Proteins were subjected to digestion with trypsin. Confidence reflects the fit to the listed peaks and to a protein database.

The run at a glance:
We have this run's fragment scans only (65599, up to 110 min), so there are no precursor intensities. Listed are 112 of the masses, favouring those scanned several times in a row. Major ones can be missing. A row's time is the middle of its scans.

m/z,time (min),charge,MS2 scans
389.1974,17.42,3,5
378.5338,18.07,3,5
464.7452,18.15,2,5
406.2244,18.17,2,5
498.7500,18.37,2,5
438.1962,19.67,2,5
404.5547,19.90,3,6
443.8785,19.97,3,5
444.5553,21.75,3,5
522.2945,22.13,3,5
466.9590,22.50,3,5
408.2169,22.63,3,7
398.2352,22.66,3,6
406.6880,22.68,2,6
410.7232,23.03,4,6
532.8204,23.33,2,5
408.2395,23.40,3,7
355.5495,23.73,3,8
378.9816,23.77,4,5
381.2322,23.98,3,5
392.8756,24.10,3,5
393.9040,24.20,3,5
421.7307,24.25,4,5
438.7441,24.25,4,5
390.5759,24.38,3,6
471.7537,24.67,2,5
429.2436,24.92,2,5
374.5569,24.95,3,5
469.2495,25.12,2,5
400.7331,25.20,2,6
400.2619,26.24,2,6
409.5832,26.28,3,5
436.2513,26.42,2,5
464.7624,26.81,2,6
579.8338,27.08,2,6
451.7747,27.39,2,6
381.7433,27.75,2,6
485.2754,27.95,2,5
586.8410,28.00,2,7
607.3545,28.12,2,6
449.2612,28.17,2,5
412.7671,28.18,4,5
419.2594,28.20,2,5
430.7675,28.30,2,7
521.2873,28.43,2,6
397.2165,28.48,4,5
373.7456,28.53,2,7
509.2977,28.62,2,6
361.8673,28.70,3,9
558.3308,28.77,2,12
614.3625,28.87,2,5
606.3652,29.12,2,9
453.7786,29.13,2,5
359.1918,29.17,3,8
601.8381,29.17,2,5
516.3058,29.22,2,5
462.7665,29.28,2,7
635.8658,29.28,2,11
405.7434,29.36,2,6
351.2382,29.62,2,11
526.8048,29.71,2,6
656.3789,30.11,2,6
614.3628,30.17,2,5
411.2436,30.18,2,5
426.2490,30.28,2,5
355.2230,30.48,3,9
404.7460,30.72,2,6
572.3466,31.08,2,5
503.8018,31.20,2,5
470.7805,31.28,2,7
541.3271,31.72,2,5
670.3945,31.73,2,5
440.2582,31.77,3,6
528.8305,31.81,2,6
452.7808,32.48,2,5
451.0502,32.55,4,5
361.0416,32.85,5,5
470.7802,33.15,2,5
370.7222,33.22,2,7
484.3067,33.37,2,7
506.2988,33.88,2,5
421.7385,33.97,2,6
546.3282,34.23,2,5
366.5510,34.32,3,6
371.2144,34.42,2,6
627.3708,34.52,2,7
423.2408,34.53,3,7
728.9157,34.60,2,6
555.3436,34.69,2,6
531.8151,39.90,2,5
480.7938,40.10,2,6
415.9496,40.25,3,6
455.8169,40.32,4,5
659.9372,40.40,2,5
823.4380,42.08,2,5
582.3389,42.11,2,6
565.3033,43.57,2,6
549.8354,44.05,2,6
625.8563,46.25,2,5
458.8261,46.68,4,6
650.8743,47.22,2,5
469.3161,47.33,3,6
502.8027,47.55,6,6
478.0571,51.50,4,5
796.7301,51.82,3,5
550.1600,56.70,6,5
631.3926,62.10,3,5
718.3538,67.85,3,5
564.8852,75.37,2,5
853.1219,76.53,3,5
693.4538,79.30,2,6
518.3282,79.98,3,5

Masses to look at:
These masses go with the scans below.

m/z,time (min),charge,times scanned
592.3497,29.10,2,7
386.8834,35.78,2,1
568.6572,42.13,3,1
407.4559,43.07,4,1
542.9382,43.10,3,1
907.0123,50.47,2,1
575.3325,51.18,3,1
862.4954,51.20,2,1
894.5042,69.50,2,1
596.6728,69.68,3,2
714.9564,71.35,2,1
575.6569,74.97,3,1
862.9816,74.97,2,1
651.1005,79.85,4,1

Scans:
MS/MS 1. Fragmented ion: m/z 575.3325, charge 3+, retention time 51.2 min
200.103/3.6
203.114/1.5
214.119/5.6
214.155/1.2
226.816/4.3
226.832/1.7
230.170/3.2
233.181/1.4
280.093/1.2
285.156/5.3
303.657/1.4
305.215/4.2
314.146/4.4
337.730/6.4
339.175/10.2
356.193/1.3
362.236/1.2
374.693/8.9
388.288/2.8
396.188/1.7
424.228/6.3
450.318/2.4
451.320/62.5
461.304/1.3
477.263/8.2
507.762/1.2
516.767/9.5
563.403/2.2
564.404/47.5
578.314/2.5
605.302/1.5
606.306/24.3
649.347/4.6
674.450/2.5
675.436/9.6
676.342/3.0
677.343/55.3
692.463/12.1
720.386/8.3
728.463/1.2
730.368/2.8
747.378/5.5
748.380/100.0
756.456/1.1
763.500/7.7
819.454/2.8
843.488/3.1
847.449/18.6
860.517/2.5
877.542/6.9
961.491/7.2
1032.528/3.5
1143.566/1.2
Sequence: (tmtpro)-GDEAAVNAQLK(tmtpro) (0.99)
Marked peaks:
b5: 748.380
y1: 451.320
b4: 677.343
y2: 564.404
b3: 606.306
b6: 847.449
y3: 692.463
y3-NH3: 675.436
a5: 720.386
b2: 477.263
y4: 763.500
b7: 961.491
y5: 877.542
int. VN: 214.119
int. AVN: 285.156
a4: 649.347
int. NAQ: 314.146
cleaved tag: 305.215
int. AQ: 200.103
b8: 1032.528
b5-H2O: 730.368
a6: 819.454
a3: 578.314
y3-H2O: 674.450
y5-NH3: 860.517
int. AAVN: 356.193
b9-NH3: 1143.566
b1: 362.236

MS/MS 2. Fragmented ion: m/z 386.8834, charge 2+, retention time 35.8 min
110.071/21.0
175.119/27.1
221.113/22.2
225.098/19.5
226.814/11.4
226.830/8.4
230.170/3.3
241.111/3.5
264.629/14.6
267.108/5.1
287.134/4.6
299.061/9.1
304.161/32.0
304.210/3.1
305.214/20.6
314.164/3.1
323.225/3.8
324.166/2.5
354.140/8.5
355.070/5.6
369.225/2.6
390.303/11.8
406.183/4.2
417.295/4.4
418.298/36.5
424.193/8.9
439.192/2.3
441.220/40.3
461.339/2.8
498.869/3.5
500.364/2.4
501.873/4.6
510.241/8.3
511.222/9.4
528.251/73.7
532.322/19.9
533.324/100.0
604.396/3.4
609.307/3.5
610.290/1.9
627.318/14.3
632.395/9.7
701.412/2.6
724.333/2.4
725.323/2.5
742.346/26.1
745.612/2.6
Sequence: no reliable match
Seems to contain ions of: (tmtpro)-LDVSHER, charge 3, m/z 387.22; its peaks: y1 175.119, y2 304.161, y3 441.220, y4 528.251, b2 533.324, y5 627.318, b3 632.395, y6 742.346

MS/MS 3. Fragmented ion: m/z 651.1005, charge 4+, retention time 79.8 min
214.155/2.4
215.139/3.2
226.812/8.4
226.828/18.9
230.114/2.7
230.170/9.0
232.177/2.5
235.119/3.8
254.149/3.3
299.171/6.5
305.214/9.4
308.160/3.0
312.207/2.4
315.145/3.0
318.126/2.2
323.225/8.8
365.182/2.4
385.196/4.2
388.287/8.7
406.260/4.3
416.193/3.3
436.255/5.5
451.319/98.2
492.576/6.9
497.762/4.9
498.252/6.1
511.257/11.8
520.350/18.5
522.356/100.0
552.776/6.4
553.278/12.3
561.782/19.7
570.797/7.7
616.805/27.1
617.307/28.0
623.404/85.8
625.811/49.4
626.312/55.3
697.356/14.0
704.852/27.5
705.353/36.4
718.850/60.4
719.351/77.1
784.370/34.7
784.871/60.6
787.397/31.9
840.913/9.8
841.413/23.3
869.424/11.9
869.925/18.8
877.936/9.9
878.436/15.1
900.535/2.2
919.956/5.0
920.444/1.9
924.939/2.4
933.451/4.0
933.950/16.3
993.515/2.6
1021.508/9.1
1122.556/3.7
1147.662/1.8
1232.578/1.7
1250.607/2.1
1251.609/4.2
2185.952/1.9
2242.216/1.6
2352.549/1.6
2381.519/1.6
Sequence: (tmtpro)-MTSYPHTQWMLGQLTAK(tmtpro) (0.99)
Marked peaks:
y2: 522.356
y1: 451.319
y3: 623.404
b9²⁺ isotope: 719.351
b10²⁺ isotope: 784.871
b9²⁺: 718.850
b8²⁺ isotope: 626.312
b8²⁺: 625.811
b10²⁺: 784.370
b4: 787.397
b8-H2O²⁺ isotope: 617.307
b8-H2O²⁺: 616.805
b7²⁺: 561.782
b12²⁺ isotope: 869.925
b12²⁺: 869.424
b6²⁺: 511.257
b11²⁺: 840.913
cleaved tag: 305.214
b6: 1021.508
int. LGQ: 299.171
b7-H2O²⁺: 552.776
b1: 436.255
b13²⁺: 933.451
int. PH: 235.119
b7: 1122.556
int. TQW: 416.193
int. LT: 215.139
int. QW: 315.145
int. TQ: 230.114
a6: 993.515
b13-NH3²⁺: 924.939
y3²⁺: 312.207
int. WM: 318.126
b8: 1250.607

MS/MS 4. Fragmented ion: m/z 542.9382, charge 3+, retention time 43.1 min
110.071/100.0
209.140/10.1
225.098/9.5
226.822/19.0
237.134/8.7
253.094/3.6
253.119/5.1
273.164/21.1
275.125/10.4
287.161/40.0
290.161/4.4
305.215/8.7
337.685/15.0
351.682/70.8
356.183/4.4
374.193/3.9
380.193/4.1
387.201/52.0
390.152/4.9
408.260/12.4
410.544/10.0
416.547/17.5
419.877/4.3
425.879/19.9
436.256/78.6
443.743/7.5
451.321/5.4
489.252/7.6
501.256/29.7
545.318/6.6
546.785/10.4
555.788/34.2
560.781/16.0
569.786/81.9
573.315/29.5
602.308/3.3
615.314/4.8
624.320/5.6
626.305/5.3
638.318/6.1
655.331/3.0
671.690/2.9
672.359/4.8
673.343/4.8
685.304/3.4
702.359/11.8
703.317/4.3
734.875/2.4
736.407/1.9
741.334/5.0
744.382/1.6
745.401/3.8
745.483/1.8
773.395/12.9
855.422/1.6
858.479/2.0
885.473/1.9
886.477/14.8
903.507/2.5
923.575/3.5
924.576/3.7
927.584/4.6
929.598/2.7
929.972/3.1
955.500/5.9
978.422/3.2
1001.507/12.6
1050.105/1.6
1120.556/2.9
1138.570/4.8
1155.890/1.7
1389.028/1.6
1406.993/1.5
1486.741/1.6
Sequence: (tmtpro)-MHEALN(deam)HHVAY (0.99)
Marked peaks:
imm(H): 110.071
b7²⁺: 569.786
b1: 436.256
b3²⁺: 351.682
b4²⁺: 387.201
b2²⁺: 287.161
b6²⁺: 501.256
b2: 573.315
b7-H2O²⁺: 560.781
b5: 886.477
b4: 773.395
b6: 1001.507
a1: 408.260
b3: 702.359
int. HH: 275.125
int. HV-CO: 209.140
int. N(deam)H-CO: 225.098
int. HV: 237.134
cleaved tag: 305.215
y4: 489.252
b5²⁺: 443.743
a2: 545.318
b8²⁺: 638.318
y5: 626.305
y2: 253.119
y6: 741.334
int. N(deam)HH: 390.152
b7: 1138.570
int. HHV: 374.193
a4: 745.401
int. N(deam)H: 253.094
b7-H2O: 1120.556
a5: 858.479

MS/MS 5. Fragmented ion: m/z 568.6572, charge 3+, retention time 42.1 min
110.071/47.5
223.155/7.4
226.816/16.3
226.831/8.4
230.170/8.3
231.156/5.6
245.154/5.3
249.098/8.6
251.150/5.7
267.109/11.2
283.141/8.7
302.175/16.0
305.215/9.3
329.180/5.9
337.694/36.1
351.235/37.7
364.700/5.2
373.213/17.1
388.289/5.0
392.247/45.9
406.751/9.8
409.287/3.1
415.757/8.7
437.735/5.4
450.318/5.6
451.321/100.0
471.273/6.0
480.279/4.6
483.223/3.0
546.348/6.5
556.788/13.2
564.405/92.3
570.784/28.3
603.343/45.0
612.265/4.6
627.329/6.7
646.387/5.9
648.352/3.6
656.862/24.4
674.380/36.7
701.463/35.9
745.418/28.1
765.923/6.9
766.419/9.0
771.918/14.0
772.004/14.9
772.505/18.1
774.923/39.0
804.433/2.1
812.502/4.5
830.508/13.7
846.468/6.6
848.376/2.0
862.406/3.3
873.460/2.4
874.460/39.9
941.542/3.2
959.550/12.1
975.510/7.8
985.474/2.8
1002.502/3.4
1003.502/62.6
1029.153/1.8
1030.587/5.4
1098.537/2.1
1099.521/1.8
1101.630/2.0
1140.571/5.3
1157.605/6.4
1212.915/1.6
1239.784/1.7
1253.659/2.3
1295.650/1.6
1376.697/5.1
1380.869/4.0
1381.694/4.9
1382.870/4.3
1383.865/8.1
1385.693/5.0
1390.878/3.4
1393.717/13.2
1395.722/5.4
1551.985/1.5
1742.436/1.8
Sequence: (tmtpro)-SPNAAEEHLK(tmtpro) (0.99)
Marked peaks:
y1: 451.321
y2: 564.405
b7: 1003.502
imm(H): 110.071
b1: 392.247
b3: 603.343
b6: 874.460
y3²⁺: 351.235
b4: 674.380
y3: 701.463
b8²⁺: 570.784
b5: 745.418
y9²⁺: 656.862
y4: 830.508
y5: 959.550
int. EH: 267.109
y4-H2O²⁺: 406.751
cleaved tag: 305.215
int. PNA: 283.141
y4²⁺: 415.757
int. EH-H2O: 249.098
a7: 975.510
int. HL-CO: 223.155
b9²⁺: 627.329
a6: 846.468
y5-H2O²⁺: 471.273
a4: 646.387
int. HL: 251.150
y6: 1030.587
b8: 1140.571
y5²⁺: 480.279
int. PNAAEE: 612.265
y4-H2O: 812.502
y9-NH3²⁺: 648.352
y5-H2O: 941.542
int. PNAAE: 483.223
y7: 1101.630

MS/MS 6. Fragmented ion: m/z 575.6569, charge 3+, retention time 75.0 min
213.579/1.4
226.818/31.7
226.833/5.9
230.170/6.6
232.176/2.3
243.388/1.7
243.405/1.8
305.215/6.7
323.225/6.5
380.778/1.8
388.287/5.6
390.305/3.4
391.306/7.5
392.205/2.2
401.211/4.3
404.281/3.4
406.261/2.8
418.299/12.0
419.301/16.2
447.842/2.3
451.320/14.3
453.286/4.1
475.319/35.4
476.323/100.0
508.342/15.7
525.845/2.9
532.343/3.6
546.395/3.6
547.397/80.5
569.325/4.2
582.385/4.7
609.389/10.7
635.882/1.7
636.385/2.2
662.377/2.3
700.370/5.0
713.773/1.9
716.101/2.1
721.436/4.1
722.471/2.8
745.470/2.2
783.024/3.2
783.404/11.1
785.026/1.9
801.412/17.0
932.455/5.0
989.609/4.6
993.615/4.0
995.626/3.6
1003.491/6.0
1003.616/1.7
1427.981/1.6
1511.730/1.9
Sequence: (tmtpro)-TYMTMALTGK(tmtpro) (0.99)
Marked peaks:
b4: 801.412
y2: 508.342
y1: 451.320
b4-H2O: 783.404
y3: 609.389
cleaved tag: 305.215
b6: 1003.491
b3: 700.370
b5: 932.455
b2: 569.325
b1: 406.261
y4: 722.471

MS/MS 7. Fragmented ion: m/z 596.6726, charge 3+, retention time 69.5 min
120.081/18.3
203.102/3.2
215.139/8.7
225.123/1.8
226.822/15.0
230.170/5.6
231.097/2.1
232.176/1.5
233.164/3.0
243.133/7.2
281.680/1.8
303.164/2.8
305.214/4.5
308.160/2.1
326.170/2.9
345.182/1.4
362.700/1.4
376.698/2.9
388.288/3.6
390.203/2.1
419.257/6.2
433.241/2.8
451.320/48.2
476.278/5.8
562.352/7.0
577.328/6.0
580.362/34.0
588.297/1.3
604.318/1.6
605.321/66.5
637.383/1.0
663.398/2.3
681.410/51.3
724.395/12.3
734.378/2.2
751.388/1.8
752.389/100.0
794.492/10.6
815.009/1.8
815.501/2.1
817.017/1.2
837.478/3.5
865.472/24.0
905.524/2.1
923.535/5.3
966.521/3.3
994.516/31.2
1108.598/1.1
Sequence: (tmtpro)-NGEFIEITEK(tmtpro) (0.99)
Marked peaks:
b4: 752.389
b3: 605.321
y3: 681.410
y1: 451.320
y2: 580.362
b6: 994.516
b5: 865.472
imm(F): 120.081
a4: 724.395
y4: 794.492
int. IT: 215.139
int. IE: 243.133
y2-H2O: 562.352
b1: 419.257
a3: 577.328
b2: 476.278
y5: 923.535
cleaved tag: 305.214
a5: 837.478
a6: 966.521
int. TE-CO: 203.102
y3-H2O: 663.398
b4-H2O: 734.378
int. TE: 231.097
y5-H2O: 905.524
int. EFI: 390.203
int. IE-H2O: 225.123
y2-H2O²⁺: 281.680
b3-NH3: 588.297

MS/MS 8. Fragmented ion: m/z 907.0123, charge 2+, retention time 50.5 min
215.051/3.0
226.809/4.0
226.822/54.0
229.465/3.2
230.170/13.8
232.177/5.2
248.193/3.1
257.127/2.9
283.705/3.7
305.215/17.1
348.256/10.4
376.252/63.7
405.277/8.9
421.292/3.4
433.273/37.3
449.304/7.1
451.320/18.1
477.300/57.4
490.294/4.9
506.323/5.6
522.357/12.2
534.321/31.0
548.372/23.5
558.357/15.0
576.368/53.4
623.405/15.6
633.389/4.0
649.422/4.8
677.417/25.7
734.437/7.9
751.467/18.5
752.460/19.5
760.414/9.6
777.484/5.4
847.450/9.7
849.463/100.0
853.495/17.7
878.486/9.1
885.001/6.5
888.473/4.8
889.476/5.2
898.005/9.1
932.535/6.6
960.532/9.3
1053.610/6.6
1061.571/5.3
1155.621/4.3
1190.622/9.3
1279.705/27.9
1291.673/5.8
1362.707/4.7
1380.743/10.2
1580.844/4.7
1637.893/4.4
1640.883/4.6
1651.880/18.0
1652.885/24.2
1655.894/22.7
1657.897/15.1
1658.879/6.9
Sequence: (tmtpro)-QTPESITETAK(tmtpro) (0.99)
Marked peaks:
b1: 433.273
b2: 534.321
y9: 1279.705
y1: 451.320
y5: 853.495
cleaved tag: 305.215
y3: 623.405
y2: 522.357
y10: 1380.743
b5: 847.450
b4: 760.414
b6: 960.532
b8: 1190.622
precursor-H2O²⁺: 898.005
a1: 405.277
y4-H2O: 734.437
a6: 932.535
y7: 1053.610
b9: 1291.673
a2: 506.323
b7: 1061.571
b10: 1362.707

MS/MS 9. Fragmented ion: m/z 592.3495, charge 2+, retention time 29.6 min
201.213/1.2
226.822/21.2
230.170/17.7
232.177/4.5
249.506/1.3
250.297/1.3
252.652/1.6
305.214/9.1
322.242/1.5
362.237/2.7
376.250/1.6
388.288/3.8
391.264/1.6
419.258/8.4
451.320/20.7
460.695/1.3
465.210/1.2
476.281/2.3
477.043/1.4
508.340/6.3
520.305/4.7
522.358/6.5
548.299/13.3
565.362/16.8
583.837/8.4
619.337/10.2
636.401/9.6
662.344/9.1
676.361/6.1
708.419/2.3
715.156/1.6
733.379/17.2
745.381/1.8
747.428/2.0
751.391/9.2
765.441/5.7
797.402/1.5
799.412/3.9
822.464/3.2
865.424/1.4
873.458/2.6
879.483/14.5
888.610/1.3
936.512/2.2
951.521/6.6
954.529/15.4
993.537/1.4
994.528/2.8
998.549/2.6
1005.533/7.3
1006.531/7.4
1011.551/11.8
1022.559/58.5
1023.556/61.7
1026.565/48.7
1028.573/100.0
Sequence: (tmtpro)-DAGAGGK(tmtpro) (0.85); or none of these (0.15)
Marked peaks:
y1: 451.320
b6: 733.379
y3: 565.362
b3: 548.299
b4: 619.337
y4: 636.401
cleaved tag: 305.214
precursor-NH3²⁺: 583.837
y2: 508.340
b5: 676.361
a3: 520.305
y6-NH3: 747.428

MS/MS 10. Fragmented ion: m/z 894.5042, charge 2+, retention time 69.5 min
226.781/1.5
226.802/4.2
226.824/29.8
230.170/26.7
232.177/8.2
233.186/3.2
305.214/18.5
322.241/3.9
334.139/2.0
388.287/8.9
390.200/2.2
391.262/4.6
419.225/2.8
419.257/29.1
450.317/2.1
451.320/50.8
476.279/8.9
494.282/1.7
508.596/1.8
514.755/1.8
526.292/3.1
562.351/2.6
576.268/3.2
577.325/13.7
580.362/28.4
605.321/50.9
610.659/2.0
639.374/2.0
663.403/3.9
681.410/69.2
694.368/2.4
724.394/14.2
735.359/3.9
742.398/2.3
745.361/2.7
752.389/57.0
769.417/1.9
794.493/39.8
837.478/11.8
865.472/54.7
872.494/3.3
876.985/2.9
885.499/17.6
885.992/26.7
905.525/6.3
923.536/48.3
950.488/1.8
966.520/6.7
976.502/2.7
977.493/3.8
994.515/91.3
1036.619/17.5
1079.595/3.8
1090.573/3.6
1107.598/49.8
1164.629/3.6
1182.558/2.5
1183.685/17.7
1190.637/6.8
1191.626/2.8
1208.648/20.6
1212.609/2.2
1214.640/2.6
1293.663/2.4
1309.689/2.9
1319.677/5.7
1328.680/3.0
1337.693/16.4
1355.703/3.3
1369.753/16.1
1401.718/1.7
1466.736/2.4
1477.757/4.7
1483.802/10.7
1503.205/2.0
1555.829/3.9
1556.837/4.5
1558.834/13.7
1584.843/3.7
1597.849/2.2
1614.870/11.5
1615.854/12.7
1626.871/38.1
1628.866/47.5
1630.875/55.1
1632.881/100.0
Same neutral mass as scan 7, in a different charge state and at about the same time. Shared peaks include that scan's b4, b5, b6, y1, y2, y3, y4 and y5.
Sequence: (tmtpro)-NGEFIEITEK(tmtpro) (0.99)
Marked peaks:
b6: 994.515
y3: 681.410
b4: 752.389
b5: 865.472
b3: 605.321
y1: 451.320
b7: 1107.598
y5: 923.536
y4: 794.493
b1: 419.257
y2: 580.362
precursor-NH3²⁺: 885.992
b8: 1208.648
cleaved tag: 305.214
y7: 1183.685
precursor-H2O²⁺: 885.499
y6: 1036.619
b9: 1337.693
y9: 1369.753
a4: 724.394
a3: 577.325
a5: 837.478
b2: 476.279
b8-H2O: 1190.637
a6: 966.520
y5-H2O: 905.525
b9-H2O: 1319.677
a1: 391.262
b4-NH3: 735.359
y3-H2O: 663.403
b6-NH3: 977.493
b7-NH3: 1090.573
a9: 1309.689
b8-NH3: 1191.626
b6-H2O: 976.502
y2-H2O: 562.351
int. EFI: 390.200
int. GEF: 334.139

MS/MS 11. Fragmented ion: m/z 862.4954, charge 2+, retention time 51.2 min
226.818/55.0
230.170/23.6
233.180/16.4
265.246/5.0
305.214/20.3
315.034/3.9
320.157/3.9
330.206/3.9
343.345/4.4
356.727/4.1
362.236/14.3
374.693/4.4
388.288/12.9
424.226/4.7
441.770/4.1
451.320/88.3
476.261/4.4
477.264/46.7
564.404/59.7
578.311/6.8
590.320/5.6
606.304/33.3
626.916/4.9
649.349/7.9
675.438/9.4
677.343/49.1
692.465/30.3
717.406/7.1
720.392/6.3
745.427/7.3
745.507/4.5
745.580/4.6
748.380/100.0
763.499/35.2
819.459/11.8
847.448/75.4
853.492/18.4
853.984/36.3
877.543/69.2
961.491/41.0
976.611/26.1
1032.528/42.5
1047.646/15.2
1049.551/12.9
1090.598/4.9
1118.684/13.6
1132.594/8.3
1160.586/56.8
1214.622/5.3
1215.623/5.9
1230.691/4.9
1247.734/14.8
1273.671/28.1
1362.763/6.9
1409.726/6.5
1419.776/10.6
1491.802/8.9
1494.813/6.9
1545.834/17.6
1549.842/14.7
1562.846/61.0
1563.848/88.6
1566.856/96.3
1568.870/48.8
Same neutral mass as scan 1, in a different charge state and at about the same time. Shared peaks include scan 1's b6, b7, b8, y1, y2, y3, y4 and y5.
Sequence: (tmtpro)-GDEAAVNAQLK(tmtpro) (0.99)
Marked peaks:
b5: 748.380
y1: 451.320
b6: 847.448
y5: 877.543
y2: 564.404
b9: 1160.586
b4: 677.343
b2: 477.264
b8: 1032.528
b7: 961.491
precursor-NH3²⁺: 853.984
y4: 763.499
b3: 606.304
y3: 692.465
b10: 1273.671
y6: 976.611
cleaved tag: 305.214
precursor-H2O²⁺: 853.492
y7: 1047.646
y9: 1247.734
b1: 362.236
y8: 1118.684
a6: 819.459
y3-NH3: 675.438
a9: 1132.594
a4: 649.349
y10: 1362.763
a3: 578.311
y9-NH3: 1230.691

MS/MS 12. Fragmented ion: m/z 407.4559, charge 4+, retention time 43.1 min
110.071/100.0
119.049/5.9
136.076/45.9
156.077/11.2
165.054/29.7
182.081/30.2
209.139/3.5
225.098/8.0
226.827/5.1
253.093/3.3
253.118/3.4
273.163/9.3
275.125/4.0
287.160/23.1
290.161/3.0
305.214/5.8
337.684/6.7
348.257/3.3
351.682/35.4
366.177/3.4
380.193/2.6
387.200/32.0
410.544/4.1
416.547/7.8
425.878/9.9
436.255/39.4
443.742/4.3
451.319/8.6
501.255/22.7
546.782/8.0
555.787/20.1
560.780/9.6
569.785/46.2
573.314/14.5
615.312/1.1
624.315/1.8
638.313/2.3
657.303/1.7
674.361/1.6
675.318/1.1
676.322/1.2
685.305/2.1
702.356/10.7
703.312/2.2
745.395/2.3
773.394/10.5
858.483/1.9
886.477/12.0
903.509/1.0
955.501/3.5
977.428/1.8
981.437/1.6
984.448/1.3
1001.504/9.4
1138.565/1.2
Same neutral mass as scan 4, in a different charge state and at about the same time. Recurring here: that scan's b5, b5²⁺, b6, b6²⁺, b7, b7²⁺, b8²⁺ and y2.
Sequence: (tmtpro)-MHEALN(deam)HHVAY (0.99)
Marked peaks:
imm(H): 110.071
b7²⁺: 569.785
imm(Y): 136.076
b1: 436.255
b3²⁺: 351.682
b4²⁺: 387.200
y1: 182.081
b2²⁺: 287.160
b6²⁺: 501.255
b2: 573.314
b5: 886.477
b3: 702.356
b4: 773.394
b8³⁺: 425.878
b7-H2O²⁺: 560.780
b6: 1001.504
int. N(deam)H-CO: 225.098
cleaved tag: 305.214
b5²⁺: 443.742
int. HH: 275.125
int. LN(deam)H: 366.177
y2: 253.118
int. N(deam)H: 253.093
b7³⁺: 380.193
b8²⁺: 638.313
a4: 745.395
a5: 858.483
a3: 674.361
b7: 1138.565

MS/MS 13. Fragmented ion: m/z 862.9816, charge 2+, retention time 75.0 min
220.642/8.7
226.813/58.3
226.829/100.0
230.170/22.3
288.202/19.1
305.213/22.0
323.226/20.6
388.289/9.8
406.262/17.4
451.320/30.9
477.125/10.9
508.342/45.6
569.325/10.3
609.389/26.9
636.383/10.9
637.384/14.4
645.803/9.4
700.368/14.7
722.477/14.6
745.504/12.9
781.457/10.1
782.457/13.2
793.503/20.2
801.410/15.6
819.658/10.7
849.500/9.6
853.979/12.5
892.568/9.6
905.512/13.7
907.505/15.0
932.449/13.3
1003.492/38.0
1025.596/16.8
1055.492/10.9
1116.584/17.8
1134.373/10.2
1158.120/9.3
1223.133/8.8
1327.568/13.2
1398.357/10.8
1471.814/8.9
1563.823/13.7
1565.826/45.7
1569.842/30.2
Same neutral mass as scan 6, at another charge and at about the same time. Recurring here: scan 6's b3, b4, b5, b6, y1, y2, y3 and y4.
Sequence: (tmtpro)-TYMTMALTGK(tmtpro) (0.99)
Marked peaks:
y2: 508.342
b6: 1003.492
y1: 451.320
y3: 609.389
cleaved tag: 305.213
y5: 793.503
b7: 1116.584
b1: 406.262
y7: 1025.596
b4: 801.410
b3: 700.368
y4: 722.477
b5: 932.449
precursor-H2O²⁺: 853.979
b2: 569.325

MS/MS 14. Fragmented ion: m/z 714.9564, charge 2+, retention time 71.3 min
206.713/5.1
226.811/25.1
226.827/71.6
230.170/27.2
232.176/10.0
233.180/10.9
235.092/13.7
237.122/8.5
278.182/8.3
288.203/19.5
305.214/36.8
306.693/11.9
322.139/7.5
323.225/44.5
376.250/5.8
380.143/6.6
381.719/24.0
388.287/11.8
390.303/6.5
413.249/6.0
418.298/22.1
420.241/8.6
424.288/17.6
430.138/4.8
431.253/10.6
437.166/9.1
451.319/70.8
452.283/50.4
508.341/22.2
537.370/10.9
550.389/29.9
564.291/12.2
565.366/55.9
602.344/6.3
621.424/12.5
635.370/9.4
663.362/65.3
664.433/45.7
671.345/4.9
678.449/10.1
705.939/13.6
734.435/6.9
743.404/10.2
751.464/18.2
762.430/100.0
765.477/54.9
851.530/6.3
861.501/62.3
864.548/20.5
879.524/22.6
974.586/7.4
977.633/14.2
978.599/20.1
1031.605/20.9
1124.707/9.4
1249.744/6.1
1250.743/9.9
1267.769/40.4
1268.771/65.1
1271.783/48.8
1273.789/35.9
Sequence: (tmtpro)-FLVSQVK(tmtpro) (0.99)
Marked peaks:
y1: 451.319
b2: 565.366
y4: 765.477
b1: 452.283
b3: 664.433
cleaved tag: 305.214
y2: 550.389
b5: 879.524
y5: 864.548
b6: 978.599
b4: 751.464
a1: 424.288
y6: 977.633
a2: 537.370
y3: 678.449
a5: 851.530

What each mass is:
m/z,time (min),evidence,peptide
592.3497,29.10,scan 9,(tmtpro)-DAGAGGK(tmtpro)
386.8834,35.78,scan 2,unlabelled
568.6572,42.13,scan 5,(tmtpro)-SPNAAEEHLK(tmtpro)
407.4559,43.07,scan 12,(tmtpro)-MHEALN(deam)HHVAY
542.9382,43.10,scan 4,(tmtpro)-MHEALN(deam)HHVAY
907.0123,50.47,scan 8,(tmtpro)-QTPESITETAK(tmtpro)
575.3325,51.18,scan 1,(tmtpro)-GDEAAVNAQLK(tmtpro)
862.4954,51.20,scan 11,(tmtpro)-GDEAAVNAQLK(tmtpro)
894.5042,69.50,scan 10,(tmtpro)-NGEFIEITEK(tmtpro)
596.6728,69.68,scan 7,(tmtpro)-NGEFIEITEK(tmtpro)
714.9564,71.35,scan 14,(tmtpro)-FLVSQVK(tmtpro)
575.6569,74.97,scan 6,(tmtpro)-TYMTMALTGK(tmtpro)
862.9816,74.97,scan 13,(tmtpro)-TYMTMALTGK(tmtpro)
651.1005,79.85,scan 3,(tmtpro)-MTSYPHTQWMLGQLTAK(tmtpro)